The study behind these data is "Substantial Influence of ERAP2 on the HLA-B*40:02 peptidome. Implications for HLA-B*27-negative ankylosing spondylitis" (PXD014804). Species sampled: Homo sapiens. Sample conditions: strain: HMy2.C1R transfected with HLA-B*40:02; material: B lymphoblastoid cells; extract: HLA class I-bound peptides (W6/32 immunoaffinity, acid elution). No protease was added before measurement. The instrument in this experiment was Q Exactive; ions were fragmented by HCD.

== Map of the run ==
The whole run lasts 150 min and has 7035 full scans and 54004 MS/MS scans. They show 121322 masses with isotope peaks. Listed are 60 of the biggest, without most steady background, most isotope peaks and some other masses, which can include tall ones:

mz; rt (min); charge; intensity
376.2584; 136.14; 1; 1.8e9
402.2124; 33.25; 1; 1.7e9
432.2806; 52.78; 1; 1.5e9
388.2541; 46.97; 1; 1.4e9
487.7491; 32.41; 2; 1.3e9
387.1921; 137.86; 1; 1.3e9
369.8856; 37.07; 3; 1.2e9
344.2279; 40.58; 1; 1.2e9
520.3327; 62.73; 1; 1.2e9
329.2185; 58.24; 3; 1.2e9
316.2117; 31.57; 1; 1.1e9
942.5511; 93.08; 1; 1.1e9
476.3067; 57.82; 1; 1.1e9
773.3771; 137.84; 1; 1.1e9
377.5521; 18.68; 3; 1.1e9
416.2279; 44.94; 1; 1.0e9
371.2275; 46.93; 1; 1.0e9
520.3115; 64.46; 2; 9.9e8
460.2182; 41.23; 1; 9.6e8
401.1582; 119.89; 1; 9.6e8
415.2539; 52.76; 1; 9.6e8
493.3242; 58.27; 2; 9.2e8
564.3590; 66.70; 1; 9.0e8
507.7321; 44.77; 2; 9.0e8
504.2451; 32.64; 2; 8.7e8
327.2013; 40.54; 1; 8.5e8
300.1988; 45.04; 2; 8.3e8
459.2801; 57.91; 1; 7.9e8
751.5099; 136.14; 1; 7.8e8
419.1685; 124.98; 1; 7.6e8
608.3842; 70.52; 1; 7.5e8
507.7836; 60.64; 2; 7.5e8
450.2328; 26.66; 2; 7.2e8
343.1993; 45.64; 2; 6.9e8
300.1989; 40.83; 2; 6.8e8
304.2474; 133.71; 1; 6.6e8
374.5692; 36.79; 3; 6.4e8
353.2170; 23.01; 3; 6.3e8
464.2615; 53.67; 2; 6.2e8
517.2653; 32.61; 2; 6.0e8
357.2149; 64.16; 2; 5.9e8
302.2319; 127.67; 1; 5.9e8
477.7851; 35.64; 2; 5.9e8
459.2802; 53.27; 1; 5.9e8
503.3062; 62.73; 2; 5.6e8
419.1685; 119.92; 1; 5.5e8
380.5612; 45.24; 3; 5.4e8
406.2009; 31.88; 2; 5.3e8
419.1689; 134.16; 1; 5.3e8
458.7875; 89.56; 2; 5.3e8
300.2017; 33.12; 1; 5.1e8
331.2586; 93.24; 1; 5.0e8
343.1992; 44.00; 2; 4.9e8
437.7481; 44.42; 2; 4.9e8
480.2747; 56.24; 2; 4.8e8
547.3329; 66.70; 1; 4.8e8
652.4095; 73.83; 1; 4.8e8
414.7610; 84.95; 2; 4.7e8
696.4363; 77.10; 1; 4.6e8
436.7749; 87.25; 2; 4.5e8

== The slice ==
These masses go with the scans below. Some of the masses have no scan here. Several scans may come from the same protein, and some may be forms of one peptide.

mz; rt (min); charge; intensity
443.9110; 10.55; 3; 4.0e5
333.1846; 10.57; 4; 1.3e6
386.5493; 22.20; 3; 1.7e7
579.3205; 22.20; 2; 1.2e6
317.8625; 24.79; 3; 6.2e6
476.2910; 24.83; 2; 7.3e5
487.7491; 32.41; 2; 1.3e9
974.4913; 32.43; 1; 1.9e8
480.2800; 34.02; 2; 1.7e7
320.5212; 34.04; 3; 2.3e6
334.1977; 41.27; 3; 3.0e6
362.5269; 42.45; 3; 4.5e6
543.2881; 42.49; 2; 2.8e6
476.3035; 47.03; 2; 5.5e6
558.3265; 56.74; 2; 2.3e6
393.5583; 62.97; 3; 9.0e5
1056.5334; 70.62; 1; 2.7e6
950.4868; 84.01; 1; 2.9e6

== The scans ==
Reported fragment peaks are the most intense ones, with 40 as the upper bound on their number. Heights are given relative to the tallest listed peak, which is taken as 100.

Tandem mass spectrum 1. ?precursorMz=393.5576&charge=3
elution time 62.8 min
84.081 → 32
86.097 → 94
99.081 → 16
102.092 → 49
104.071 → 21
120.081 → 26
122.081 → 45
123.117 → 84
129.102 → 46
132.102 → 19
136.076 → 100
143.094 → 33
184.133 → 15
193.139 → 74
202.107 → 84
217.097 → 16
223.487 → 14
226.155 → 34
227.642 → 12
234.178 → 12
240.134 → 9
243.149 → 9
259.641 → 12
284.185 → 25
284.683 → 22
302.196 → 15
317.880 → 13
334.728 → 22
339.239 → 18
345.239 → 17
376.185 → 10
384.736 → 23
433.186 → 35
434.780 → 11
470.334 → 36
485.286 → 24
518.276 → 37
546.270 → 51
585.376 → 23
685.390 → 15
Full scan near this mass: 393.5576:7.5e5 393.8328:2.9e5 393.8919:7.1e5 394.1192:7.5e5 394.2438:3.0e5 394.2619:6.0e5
Match: REM[+15.9949]IYPKLL, confident, 99%
Protein: Androgen-induced gene 1 protein (AIG1, Q9NVV5)
Fragment annotation:
84.081 → 32 [imm. K-NH3]
86.097 → 94 [imm. L/I]
99.081 → 16 [unassigned]
102.092 → 49 [unassigned]
104.071 → 21 [unassigned]
120.081 → 26 [unassigned]
122.081 → 45 [unassigned]
123.117 → 84 [unassigned]
129.102 → 46 [unassigned]
132.102 → 19 [y1+]
136.076 → 100 [imm. Y]
143.094 → 33 [unassigned]
184.133 → 15 [unassigned]
193.139 → 74 [unassigned]
202.107 → 84 [unassigned]
217.097 → 16 [b3++]
223.487 → 14 [unassigned]
226.155 → 34 [unassigned]
227.642 → 12 [unassigned]
234.178 → 12 [unassigned]
240.134 → 9 [unassigned]
243.149 → 9 [unassigned]
259.641 → 12 [unassigned]
284.185 → 25 [unassigned]
284.683 → 22 [unassigned]
302.196 → 15 [unassigned]
317.880 → 13 [unassigned]
334.728 → 22 [unassigned]
339.239 → 18 [int(PKL)]
345.239 → 17 [unassigned]
376.185 → 10 [unassigned]
384.736 → 23 [unassigned]
433.186 → 35 [b3+]
434.780 → 11 [unassigned]
470.334 → 36 [y4+]
485.286 → 24 [unassigned]
518.276 → 37 [a4+]
546.270 → 51 [b4+]
585.376 → 23 [unassigned]
685.390 → 15 [unassigned]

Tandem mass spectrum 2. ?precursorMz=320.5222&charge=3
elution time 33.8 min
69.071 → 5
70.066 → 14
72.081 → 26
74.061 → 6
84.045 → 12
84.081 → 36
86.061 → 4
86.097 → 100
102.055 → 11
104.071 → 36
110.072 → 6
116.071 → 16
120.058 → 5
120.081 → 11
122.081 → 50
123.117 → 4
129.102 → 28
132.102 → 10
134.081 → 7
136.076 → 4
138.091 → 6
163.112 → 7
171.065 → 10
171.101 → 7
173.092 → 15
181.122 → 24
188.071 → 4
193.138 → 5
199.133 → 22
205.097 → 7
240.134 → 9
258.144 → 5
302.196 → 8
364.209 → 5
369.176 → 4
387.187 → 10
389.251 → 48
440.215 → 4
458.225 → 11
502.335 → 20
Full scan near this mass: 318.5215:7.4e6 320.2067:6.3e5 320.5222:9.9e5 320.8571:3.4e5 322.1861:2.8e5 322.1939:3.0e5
Match: KEEAIRTL, confident, 99%
Protein: Sperm-associated antigen 5 (SPAG5, Q96R06)
Fragment annotation:
69.071 → 5 [unassigned]
70.066 → 14 [unassigned]
72.081 → 26 [unassigned]
74.061 → 6 [imm. T]
84.045 → 12 [imm. E-H2O]
84.081 → 36 [imm. K-NH3]
86.061 → 4 [unassigned]
86.097 → 100 [imm. L/I]
102.055 → 11 [imm. E]
104.071 → 36 [unassigned]
110.072 → 6 [unassigned]
116.071 → 16 [unassigned]
120.058 → 5 [unassigned]
120.081 → 11 [unassigned]
122.081 → 50 [unassigned]
123.117 → 4 [unassigned]
129.102 → 28 [unassigned]
132.102 → 10 [y1+]
134.081 → 7 [unassigned]
136.076 → 4 [unassigned]
138.091 → 6 [unassigned]
163.112 → 7 [unassigned]
171.065 → 10 [unassigned]
171.101 → 7 [unassigned]
173.092 → 15 [unassigned]
181.122 → 24 [unassigned]
188.071 → 4 [unassigned]
193.138 → 5 [unassigned]
199.133 → 22 [unassigned]
205.097 → 7 [unassigned]
240.134 → 9 [b2-H2O+]
258.144 → 5 [b2+]
302.196 → 8 [unassigned]
364.209 → 5 [b6++]
369.176 → 4 [b3-H2O+]
387.187 → 10 [b3+]
389.251 → 48 [y3+]
440.215 → 4 [b4-H2O+]
458.225 → 11 [b4+]
502.335 → 20 [y4+]

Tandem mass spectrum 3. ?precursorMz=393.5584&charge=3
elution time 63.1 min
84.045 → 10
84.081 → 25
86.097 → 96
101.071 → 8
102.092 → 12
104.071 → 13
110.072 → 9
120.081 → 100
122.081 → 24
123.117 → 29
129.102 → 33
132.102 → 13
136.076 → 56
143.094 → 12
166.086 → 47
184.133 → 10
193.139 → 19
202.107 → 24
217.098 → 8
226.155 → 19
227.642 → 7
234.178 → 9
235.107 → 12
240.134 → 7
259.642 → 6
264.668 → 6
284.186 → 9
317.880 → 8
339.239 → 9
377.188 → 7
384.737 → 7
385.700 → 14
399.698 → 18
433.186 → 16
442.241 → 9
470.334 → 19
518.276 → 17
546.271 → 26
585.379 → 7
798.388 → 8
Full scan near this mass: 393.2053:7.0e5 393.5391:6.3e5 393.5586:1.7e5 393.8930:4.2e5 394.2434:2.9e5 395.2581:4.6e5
Same precursor as scan 1 and at about the same time. Shared peaks include scan 1's b3+, b3++, b4+, y1+ and y4+.
Match: REM[+15.9949]IYPKLL, confident, 99%
Protein: Androgen-induced gene 1 protein (AIG1, Q9NVV5)
Fragment annotation:
84.045 → 10 [imm. E-H2O]
84.081 → 25 [imm. K-NH3]
86.097 → 96 [imm. L/I]
101.071 → 8 [unassigned]
102.092 → 12 [unassigned]
104.071 → 13 [unassigned]
110.072 → 9 [unassigned]
120.081 → 100 [unassigned]
122.081 → 24 [unassigned]
123.117 → 29 [unassigned]
129.102 → 33 [unassigned]
132.102 → 13 [y1+]
136.076 → 56 [imm. Y]
143.094 → 12 [unassigned]
166.086 → 47 [unassigned]
184.133 → 10 [unassigned]
193.139 → 19 [unassigned]
202.107 → 24 [unassigned]
217.098 → 8 [b3++]
226.155 → 19 [unassigned]
227.642 → 7 [unassigned]
234.178 → 9 [unassigned]
235.107 → 12 [unassigned]
240.134 → 7 [unassigned]
259.642 → 6 [unassigned]
264.668 → 6 [unassigned]
284.186 → 9 [unassigned]
317.880 → 8 [unassigned]
339.239 → 9 [int(PKL)]
377.188 → 7 [unassigned]
384.737 → 7 [unassigned]
385.700 → 14 [unassigned]
399.698 → 18 [unassigned]
433.186 → 16 [b3+]
442.241 → 9 [unassigned]
470.334 → 19 [y4+]
518.276 → 17 [a4+]
546.271 → 26 [b4+]
585.379 → 7 [unassigned]
798.388 → 8 [unassigned]

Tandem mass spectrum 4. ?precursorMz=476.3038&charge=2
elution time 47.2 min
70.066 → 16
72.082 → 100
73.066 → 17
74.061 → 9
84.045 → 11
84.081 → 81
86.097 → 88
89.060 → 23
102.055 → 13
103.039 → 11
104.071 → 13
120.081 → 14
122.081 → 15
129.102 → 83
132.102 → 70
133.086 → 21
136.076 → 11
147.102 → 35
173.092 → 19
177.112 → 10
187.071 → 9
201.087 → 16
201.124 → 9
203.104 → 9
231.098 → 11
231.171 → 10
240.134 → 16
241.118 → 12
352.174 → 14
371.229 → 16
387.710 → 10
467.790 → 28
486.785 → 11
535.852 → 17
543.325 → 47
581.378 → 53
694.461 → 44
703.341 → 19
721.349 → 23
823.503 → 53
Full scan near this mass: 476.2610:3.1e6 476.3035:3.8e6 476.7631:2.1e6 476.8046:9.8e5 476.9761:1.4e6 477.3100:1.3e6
Match: KELPRPVL, confident, 99%
Protein: U3 small nucleolar RNA-associated protein 14 homolog A (UTP14A, Q9BVJ6) (or a close relative)
Fragment annotation:
70.066 → 16 [imm. P]
72.082 → 100 [imm. V]
73.066 → 17 [unassigned]
74.061 → 9 [unassigned]
84.045 → 11 [imm. E-H2O]
84.081 → 81 [imm. K-NH3]
86.097 → 88 [imm. L/I]
89.060 → 23 [unassigned]
102.055 → 13 [imm. E]
103.039 → 11 [unassigned]
104.071 → 13 [unassigned]
120.081 → 14 [unassigned]
122.081 → 15 [unassigned]
129.102 → 83 [unassigned]
132.102 → 70 [y1+]
133.086 → 21 [unassigned]
136.076 → 11 [unassigned]
147.102 → 35 [unassigned]
173.092 → 19 [unassigned]
177.112 → 10 [unassigned]
187.071 → 9 [unassigned]
201.087 → 16 [unassigned]
201.124 → 9 [unassigned]
203.104 → 9 [unassigned]
231.098 → 11 [unassigned]
231.171 → 10 [y2+]
240.134 → 16 [b2-H2O+]
241.118 → 12 [b2-NH3+]
352.174 → 14 [unassigned]
371.229 → 16 [b3+]
387.710 → 10 [unassigned]
467.790 → 28 [prec-NH3++]
486.785 → 11 [unassigned]
535.852 → 17 [unassigned]
543.325 → 47 [unassigned]
581.378 → 53 [y5+]
694.461 → 44 [y6+]
703.341 → 19 [unassigned]
721.349 → 23 [unassigned]
823.503 → 53 [y7+]

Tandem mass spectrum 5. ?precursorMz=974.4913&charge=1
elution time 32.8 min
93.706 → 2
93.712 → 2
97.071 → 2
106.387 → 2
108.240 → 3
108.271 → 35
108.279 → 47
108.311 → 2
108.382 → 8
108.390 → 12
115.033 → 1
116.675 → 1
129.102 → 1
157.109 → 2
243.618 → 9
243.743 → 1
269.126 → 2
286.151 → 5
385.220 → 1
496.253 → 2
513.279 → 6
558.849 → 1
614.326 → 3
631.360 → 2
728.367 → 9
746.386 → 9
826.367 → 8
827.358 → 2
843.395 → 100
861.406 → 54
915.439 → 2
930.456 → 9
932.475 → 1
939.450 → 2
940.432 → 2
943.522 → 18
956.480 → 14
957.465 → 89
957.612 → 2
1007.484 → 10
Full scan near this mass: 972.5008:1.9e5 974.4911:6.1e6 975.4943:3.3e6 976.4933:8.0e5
Match: REVQTNDL, confident, 98%
Protein: Small ribosomal subunit protein eS1 (RPS3A, P61247)
Fragment annotation:
93.706 → 2 [unassigned]
93.712 → 2 [unassigned]
97.071 → 2 [unassigned]
106.387 → 2 [unassigned]
108.240 → 3 [unassigned]
108.271 → 35 [unassigned]
108.279 → 47 [unassigned]
108.311 → 2 [unassigned]
108.382 → 8 [unassigned]
108.390 → 12 [unassigned]
115.033 → 1 [unassigned]
116.675 → 1 [unassigned]
129.102 → 1 [unassigned]
157.109 → 2 [unassigned]
243.618 → 9 [unassigned]
243.743 → 1 [unassigned]
269.126 → 2 [unassigned]
286.151 → 5 [b2+]
385.220 → 1 [b3+]
496.253 → 2 [b4-NH3+]
513.279 → 6 [b4+]
558.849 → 1 [unassigned]
614.326 → 3 [b5+]
631.360 → 2 [unassigned]
728.367 → 9 [b6+]
746.386 → 9 [unassigned]
826.367 → 8 [b7-NH3+]
827.358 → 2 [unassigned]
843.395 → 100 [b7+]
861.406 → 54 [unassigned]
915.439 → 2 [unassigned]
930.456 → 9 [unassigned]
932.475 → 1 [unassigned]
939.450 → 2 [unassigned]
940.432 → 2 [unassigned]
943.522 → 18 [unassigned]
956.480 → 14 [prec-H2O+]
957.465 → 89 [prec-NH3+]
957.612 → 2 [unassigned]
1007.484 → 10 [unassigned]

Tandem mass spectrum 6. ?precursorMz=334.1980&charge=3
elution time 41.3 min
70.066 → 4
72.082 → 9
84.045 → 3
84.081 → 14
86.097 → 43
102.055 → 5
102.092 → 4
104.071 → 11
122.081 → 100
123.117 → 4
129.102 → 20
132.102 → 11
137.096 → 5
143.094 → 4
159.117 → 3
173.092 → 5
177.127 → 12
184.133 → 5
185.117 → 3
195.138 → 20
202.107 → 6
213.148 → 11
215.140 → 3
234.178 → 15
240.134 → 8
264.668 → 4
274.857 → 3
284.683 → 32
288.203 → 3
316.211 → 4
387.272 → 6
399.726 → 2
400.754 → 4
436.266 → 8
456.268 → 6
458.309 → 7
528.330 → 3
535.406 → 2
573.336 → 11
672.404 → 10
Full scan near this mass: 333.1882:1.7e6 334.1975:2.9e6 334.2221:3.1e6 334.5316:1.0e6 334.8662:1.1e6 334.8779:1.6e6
Match: AEKVDAVRI, confident, 99%
Protein: Lys-63-specific deubiquitinase BRCC36 (BRCC3, P46736)
Fragment annotation:
70.066 → 4 [unassigned]
72.082 → 9 [imm. V]
84.045 → 3 [imm. E-H2O]
84.081 → 14 [imm. K-NH3]
86.097 → 43 [imm. L/I]
102.055 → 5 [imm. E]
102.092 → 4 [unassigned]
104.071 → 11 [unassigned]
122.081 → 100 [unassigned]
123.117 → 4 [unassigned]
129.102 → 20 [unassigned]
132.102 → 11 [y1+]
137.096 → 5 [unassigned]
143.094 → 4 [unassigned]
159.117 → 3 [unassigned]
173.092 → 5 [a2+]
177.127 → 12 [unassigned]
184.133 → 5 [unassigned]
185.117 → 3 [unassigned]
195.138 → 20 [unassigned]
202.107 → 6 [unassigned]
213.148 → 11 [unassigned]
215.140 → 3 [unassigned]
234.178 → 15 [unassigned]
240.134 → 8 [unassigned]
264.668 → 4 [unassigned]
274.857 → 3 [unassigned]
284.683 → 32 [unassigned]
288.203 → 3 [y2+]
316.211 → 4 [unassigned]
387.272 → 6 [y3+]
399.726 → 2 [unassigned]
400.754 → 4 [y7++]
436.266 → 8 [unassigned]
456.268 → 6 [y8-H2O++]
458.309 → 7 [y4+]
528.330 → 3 [unassigned]
535.406 → 2 [unassigned]
573.336 → 11 [y5+]
672.404 → 10 [y6+]

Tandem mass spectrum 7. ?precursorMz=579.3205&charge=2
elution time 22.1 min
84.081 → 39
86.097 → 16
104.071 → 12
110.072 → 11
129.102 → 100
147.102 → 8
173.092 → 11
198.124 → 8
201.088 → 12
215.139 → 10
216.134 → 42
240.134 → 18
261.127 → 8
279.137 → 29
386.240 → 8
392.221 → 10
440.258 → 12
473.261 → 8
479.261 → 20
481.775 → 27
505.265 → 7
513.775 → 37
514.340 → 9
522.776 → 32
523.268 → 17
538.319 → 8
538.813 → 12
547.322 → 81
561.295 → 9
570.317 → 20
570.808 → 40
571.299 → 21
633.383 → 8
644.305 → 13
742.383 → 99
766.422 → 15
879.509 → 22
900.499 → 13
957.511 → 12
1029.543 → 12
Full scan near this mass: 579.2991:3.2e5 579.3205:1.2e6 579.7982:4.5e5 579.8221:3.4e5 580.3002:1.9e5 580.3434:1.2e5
Match: KEKKHDIM[+15.9949]I, confident, 99%
Protein: Amidophosphoribosyltransferase (PPAT, Q06203)
Fragment annotation:
84.081 → 39 [imm. K-NH3]
86.097 → 16 [imm. L/I]
104.071 → 12 [unassigned]
110.072 → 11 [imm. H]
129.102 → 100 [unassigned]
147.102 → 8 [unassigned]
173.092 → 11 [unassigned]
198.124 → 8 [unassigned]
201.088 → 12 [unassigned]
215.139 → 10 [y2-CH4SO+]
216.134 → 42 [unassigned]
240.134 → 18 [b2-H2O+]
261.127 → 8 [y2-H2O+]
279.137 → 29 [y2+]
386.240 → 8 [b3+]
392.221 → 10 [y3+]
440.258 → 12 [b7++]
473.261 → 8 [unassigned]
479.261 → 20 [unassigned]
481.775 → 27 [unassigned]
505.265 → 7 [b8-NH3++]
513.775 → 37 [b8++]
514.340 → 9 [b4+]
522.776 → 32 [unassigned]
523.268 → 17 [unassigned]
538.319 → 8 [unassigned]
538.813 → 12 [unassigned]
547.322 → 81 [prec-CH4SO++]
561.295 → 9 [unassigned]
570.317 → 20 [prec-H2O++]
570.808 → 40 [prec-NH3++]
571.299 → 21 [unassigned]
633.383 → 8 [b5-H2O+]
644.305 → 13 [y5+]
742.383 → 99 [unassigned]
766.422 → 15 [b6+]
879.509 → 22 [b7+]
900.499 → 13 [y7+]
957.511 → 12 [unassigned]
1029.543 → 12 [y8+]

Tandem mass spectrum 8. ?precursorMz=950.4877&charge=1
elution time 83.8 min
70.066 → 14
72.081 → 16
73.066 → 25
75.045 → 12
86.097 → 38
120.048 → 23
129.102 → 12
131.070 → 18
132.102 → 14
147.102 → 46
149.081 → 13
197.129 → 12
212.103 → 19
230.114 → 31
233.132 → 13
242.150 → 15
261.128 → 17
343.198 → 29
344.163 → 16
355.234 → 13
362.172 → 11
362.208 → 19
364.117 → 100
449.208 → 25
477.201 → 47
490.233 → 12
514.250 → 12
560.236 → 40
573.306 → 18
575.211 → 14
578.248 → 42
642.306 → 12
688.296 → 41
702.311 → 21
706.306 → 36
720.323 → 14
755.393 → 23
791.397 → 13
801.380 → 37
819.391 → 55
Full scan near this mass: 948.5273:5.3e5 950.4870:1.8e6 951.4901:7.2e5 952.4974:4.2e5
Match: SEM[+15.9949]ITQLL, confident, 99%
Protein: Amidophosphoribosyltransferase (PPAT, Q06203)
Fragment annotation:
70.066 → 14 [unassigned]
72.081 → 16 [unassigned]
73.066 → 25 [unassigned]
75.045 → 12 [unassigned]
86.097 → 38 [imm. L/I]
120.048 → 23 [unassigned]
129.102 → 12 [unassigned]
131.070 → 18 [unassigned]
132.102 → 14 [y1+]
147.102 → 46 [unassigned]
149.081 → 13 [unassigned]
197.129 → 12 [unassigned]
212.103 → 19 [int(TQ-H2O)]
230.114 → 31 [int(TQ)]
233.132 → 13 [int(M[+15.9949]I-CO)]
242.150 → 15 [int(QL)]
261.128 → 17 [int(M[+15.9949]I)]
343.198 → 29 [int(ITQ)]
344.163 → 16 [int(M[+15.9949]IT-H2O)]
355.234 → 13 [y3-H2O+]
362.172 → 11 [int(M[+15.9949]IT)]
362.208 → 19 [unassigned]
364.117 → 100 [b3+]
449.208 → 25 [a4+]
477.201 → 47 [b4+]
490.233 → 12 [int(M[+15.9949]ITQ)]
514.250 → 12 [b5-CH4SO+]
560.236 → 40 [b5-H2O+]
573.306 → 18 [unassigned]
575.211 → 14 [unassigned]
578.248 → 42 [b5+]
642.306 → 12 [b6-CH4SO+]
688.296 → 41 [b6-H2O+]
702.311 → 21 [unassigned]
706.306 → 36 [b6+]
720.323 → 14 [unassigned]
755.393 → 23 [b7-CH4SO+]
791.397 → 13 [a7+]
801.380 → 37 [b7-H2O+]
819.391 → 55 [b7+]

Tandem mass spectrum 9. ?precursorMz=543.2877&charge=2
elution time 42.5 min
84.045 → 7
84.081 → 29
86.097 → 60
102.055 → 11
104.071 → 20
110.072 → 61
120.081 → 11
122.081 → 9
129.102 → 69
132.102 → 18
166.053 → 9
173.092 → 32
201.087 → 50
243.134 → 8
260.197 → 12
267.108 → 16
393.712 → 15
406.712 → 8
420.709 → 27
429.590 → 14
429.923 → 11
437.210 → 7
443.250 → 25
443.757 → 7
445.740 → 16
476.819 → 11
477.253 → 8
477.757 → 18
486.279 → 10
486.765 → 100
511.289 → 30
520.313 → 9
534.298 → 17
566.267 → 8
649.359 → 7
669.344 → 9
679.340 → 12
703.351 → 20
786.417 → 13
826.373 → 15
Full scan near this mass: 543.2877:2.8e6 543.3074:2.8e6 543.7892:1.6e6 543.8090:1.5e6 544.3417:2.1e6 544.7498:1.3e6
Match: AEVHELM[+15.9949]KL, confident, 99%
Protein: Tyrosine-protein kinase JAK3 (JAK3, P52333)
Fragment annotation:
84.045 → 7 [imm. E-H2O]
84.081 → 29 [imm. K-NH3]
86.097 → 60 [imm. L/I]
102.055 → 11 [imm. E]
104.071 → 20 [unassigned]
110.072 → 61 [imm. H]
120.081 → 11 [unassigned]
122.081 → 9 [unassigned]
129.102 → 69 [unassigned]
132.102 → 18 [y1+]
166.053 → 9 [unassigned]
173.092 → 32 [a2+]
201.087 → 50 [b2+]
243.134 → 8 [int(EL)]
260.197 → 12 [y2+]
267.108 → 16 [int(HE)]
393.712 → 15 [y6++]
406.712 → 8 [unassigned]
420.709 → 27 [unassigned]
429.590 → 14 [unassigned]
429.923 → 11 [unassigned]
437.210 → 7 [b4+]
443.250 → 25 [y7++]
443.757 → 7 [unassigned]
445.740 → 16 [unassigned]
476.819 → 11 [unassigned]
477.253 → 8 [unassigned]
477.757 → 18 [unassigned]
486.279 → 10 [unassigned]
486.765 → 100 [unassigned]
511.289 → 30 [prec-CH4SO++]
520.313 → 9 [y4+]
534.298 → 17 [unassigned]
566.267 → 8 [unassigned]
649.359 → 7 [y5+]
669.344 → 9 [unassigned]
679.340 → 12 [b6+]
703.351 → 20 [unassigned]
786.417 → 13 [y6+]
826.373 → 15 [b7+]

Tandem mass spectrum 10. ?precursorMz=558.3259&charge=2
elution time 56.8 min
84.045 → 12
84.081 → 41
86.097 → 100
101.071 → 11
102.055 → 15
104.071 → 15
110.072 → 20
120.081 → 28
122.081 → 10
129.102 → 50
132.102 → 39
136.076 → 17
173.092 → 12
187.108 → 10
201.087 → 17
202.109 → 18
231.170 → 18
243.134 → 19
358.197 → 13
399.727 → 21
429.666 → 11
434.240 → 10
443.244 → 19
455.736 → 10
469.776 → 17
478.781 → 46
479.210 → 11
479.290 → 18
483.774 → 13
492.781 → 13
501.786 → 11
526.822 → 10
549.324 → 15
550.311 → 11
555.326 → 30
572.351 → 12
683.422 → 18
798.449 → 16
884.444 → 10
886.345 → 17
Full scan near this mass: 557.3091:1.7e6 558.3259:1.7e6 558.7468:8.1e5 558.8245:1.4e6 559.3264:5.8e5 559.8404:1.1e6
Match: RDLGLKDSVL, confident, 99%
Protein: eEF1A lysine and N-terminal methyltransferase (METTL13, Q8N6R0)
Fragment annotation:
84.045 → 12 [unassigned]
84.081 → 41 [imm. K-NH3]
86.097 → 100 [imm. L/I]
101.071 → 11 [unassigned]
102.055 → 15 [unassigned]
104.071 → 15 [unassigned]
110.072 → 20 [unassigned]
120.081 → 28 [unassigned]
122.081 → 10 [unassigned]
129.102 → 50 [unassigned]
132.102 → 39 [y1+]
136.076 → 17 [unassigned]
173.092 → 12 [unassigned]
187.108 → 10 [unassigned]
201.087 → 17 [unassigned]
202.109 → 18 [unassigned]
231.170 → 18 [y2+]
243.134 → 19 [unassigned]
358.197 → 13 [unassigned]
399.727 → 21 [b7++]
429.666 → 11 [unassigned]
434.240 → 10 [b8-H2O++]
443.244 → 19 [b8++]
455.736 → 10 [unassigned]
469.776 → 17 [unassigned]
478.781 → 46 [unassigned]
479.210 → 11 [unassigned]
479.290 → 18 [unassigned]
483.774 → 13 [b9-H2O++]
492.781 → 13 [b9++]
501.786 → 11 [unassigned]
526.822 → 10 [unassigned]
549.324 → 15 [prec-H2O++]
550.311 → 11 [unassigned]
555.326 → 30 [b5+]
572.351 → 12 [unassigned]
683.422 → 18 [b6+]
798.449 → 16 [b7+]
884.444 → 10 [unassigned]
886.345 → 17 [unassigned]

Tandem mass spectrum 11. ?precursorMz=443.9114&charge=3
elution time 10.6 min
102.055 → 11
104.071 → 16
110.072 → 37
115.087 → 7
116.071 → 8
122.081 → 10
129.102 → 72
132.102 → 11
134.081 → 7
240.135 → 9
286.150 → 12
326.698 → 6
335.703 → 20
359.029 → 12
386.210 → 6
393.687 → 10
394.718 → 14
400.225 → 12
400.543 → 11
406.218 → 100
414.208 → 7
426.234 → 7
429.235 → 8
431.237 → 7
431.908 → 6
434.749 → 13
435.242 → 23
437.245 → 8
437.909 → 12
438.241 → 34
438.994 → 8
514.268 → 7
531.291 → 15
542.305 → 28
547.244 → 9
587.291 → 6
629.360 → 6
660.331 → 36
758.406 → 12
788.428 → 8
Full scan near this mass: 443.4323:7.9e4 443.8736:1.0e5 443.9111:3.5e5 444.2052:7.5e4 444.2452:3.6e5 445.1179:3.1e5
Match: REQKKENERI, confident, 99%
Protein: SWI/SNF-related matrix-associated actin-dependent regulator of chromatin subfamily A member 4 (SMARCA4, P51532)
Fragment annotation:
102.055 → 11 [imm. E]
104.071 → 16 [unassigned]
110.072 → 37 [unassigned]
115.087 → 7 [unassigned]
116.071 → 8 [unassigned]
122.081 → 10 [unassigned]
129.102 → 72 [unassigned]
132.102 → 11 [y1+]
134.081 → 7 [unassigned]
240.135 → 9 [unassigned]
286.150 → 12 [b2+]
326.698 → 6 [b5-H2O++]
335.703 → 20 [b5++]
359.029 → 12 [unassigned]
386.210 → 6 [unassigned]
393.687 → 10 [unassigned]
394.718 → 14 [y6++]
400.225 → 12 [b6++]
400.543 → 11 [unassigned]
406.218 → 100 [unassigned]
414.208 → 7 [b3+]
426.234 → 7 [unassigned]
429.235 → 8 [unassigned]
431.237 → 7 [unassigned]
431.908 → 6 [unassigned]
434.749 → 13 [unassigned]
435.242 → 23 [unassigned]
437.245 → 8 [unassigned]
437.909 → 12 [prec-H2O+++]
438.241 → 34 [prec-NH3+++]
438.994 → 8 [unassigned]
514.268 → 7 [y4-NH3+]
531.291 → 15 [y4+]
542.305 → 28 [b4+]
547.244 → 9 [unassigned]
587.291 → 6 [unassigned]
629.360 → 6 [unassigned]
660.331 → 36 [y5+]
758.406 → 12 [unassigned]
788.428 → 8 [y6+]

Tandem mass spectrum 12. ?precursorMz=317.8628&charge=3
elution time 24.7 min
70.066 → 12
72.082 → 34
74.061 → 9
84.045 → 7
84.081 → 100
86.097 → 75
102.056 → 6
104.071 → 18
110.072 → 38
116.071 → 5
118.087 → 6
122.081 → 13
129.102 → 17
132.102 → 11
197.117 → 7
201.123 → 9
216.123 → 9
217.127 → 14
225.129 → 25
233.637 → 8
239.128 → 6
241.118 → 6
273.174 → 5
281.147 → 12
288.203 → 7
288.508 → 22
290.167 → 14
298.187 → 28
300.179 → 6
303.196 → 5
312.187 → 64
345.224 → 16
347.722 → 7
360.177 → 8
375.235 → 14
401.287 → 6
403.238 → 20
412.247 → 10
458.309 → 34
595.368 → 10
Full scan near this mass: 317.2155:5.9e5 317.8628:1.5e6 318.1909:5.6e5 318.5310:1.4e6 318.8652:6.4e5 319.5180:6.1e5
Match: KEVHIRVA, confident, 99%
Protein: Amidophosphoribosyltransferase (PPAT, Q06203)
Fragment annotation:
70.066 → 12 [unassigned]
72.082 → 34 [imm. V]
74.061 → 9 [unassigned]
84.045 → 7 [imm. E-H2O]
84.081 → 100 [imm. K-NH3]
86.097 → 75 [imm. L/I]
102.056 → 6 [imm. E]
104.071 → 18 [unassigned]
110.072 → 38 [imm. H]
116.071 → 5 [unassigned]
118.087 → 6 [unassigned]
122.081 → 13 [unassigned]
129.102 → 17 [unassigned]
132.102 → 11 [unassigned]
197.117 → 7 [unassigned]
201.123 → 9 [unassigned]
216.123 → 9 [unassigned]
217.127 → 14 [unassigned]
225.129 → 25 [unassigned]
233.637 → 8 [unassigned]
239.128 → 6 [b4-NH3++]
241.118 → 6 [b2-NH3+]
273.174 → 5 [unassigned]
281.147 → 12 [unassigned]
288.203 → 7 [unassigned]
288.508 → 22 [unassigned]
290.167 → 14 [unassigned]
298.187 → 28 [y5++]
300.179 → 6 [unassigned]
303.196 → 5 [unassigned]
312.187 → 64 [prec-NH3+++]
345.224 → 16 [y3+]
347.722 → 7 [y6++]
360.177 → 8 [unassigned]
375.235 → 14 [unassigned]
401.287 → 6 [unassigned]
403.238 → 20 [y7-H2O++]
412.247 → 10 [y7++]
458.309 → 34 [y4+]
595.368 → 10 [y5+]

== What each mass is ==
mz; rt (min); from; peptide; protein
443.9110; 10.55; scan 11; REQKKENERI; SMARCA4
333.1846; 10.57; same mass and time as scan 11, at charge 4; REQKKENERI; SMARCA4
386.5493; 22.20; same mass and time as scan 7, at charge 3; KEKKHDIM[+15.9949]I; PPAT
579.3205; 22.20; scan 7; KEKKHDIM[+15.9949]I; PPAT
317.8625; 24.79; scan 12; KEVHIRVA; PPAT
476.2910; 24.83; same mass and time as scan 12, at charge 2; KEVHIRVA; PPAT
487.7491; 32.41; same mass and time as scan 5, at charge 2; REVQTNDL; RPS3A
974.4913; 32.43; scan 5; REVQTNDL; RPS3A
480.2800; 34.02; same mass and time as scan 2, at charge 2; KEEAIRTL; SPAG5
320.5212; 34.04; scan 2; KEEAIRTL; SPAG5
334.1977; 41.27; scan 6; AEKVDAVRI; BRCC3
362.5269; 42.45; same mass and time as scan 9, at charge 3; AEVHELM[+15.9949]KL; JAK3
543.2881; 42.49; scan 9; AEVHELM[+15.9949]KL; JAK3
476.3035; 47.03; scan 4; KELPRPVL; UTP14A (or a close relative)
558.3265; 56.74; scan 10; RDLGLKDSVL; METTL13
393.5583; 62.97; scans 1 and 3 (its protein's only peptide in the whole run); REM[+15.9949]IYPKLL; AIG1 (rests on one peptide)
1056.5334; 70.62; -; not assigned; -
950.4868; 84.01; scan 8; SEM[+15.9949]ITQLL; PPAT

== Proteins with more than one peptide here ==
- Scans 7, 8 and 12: 3 peptides of Amidophosphoribosyltransferase (PPAT, Q06203). These scans cover residues 148-155, 411-418 and 479-487 of its 517 residues.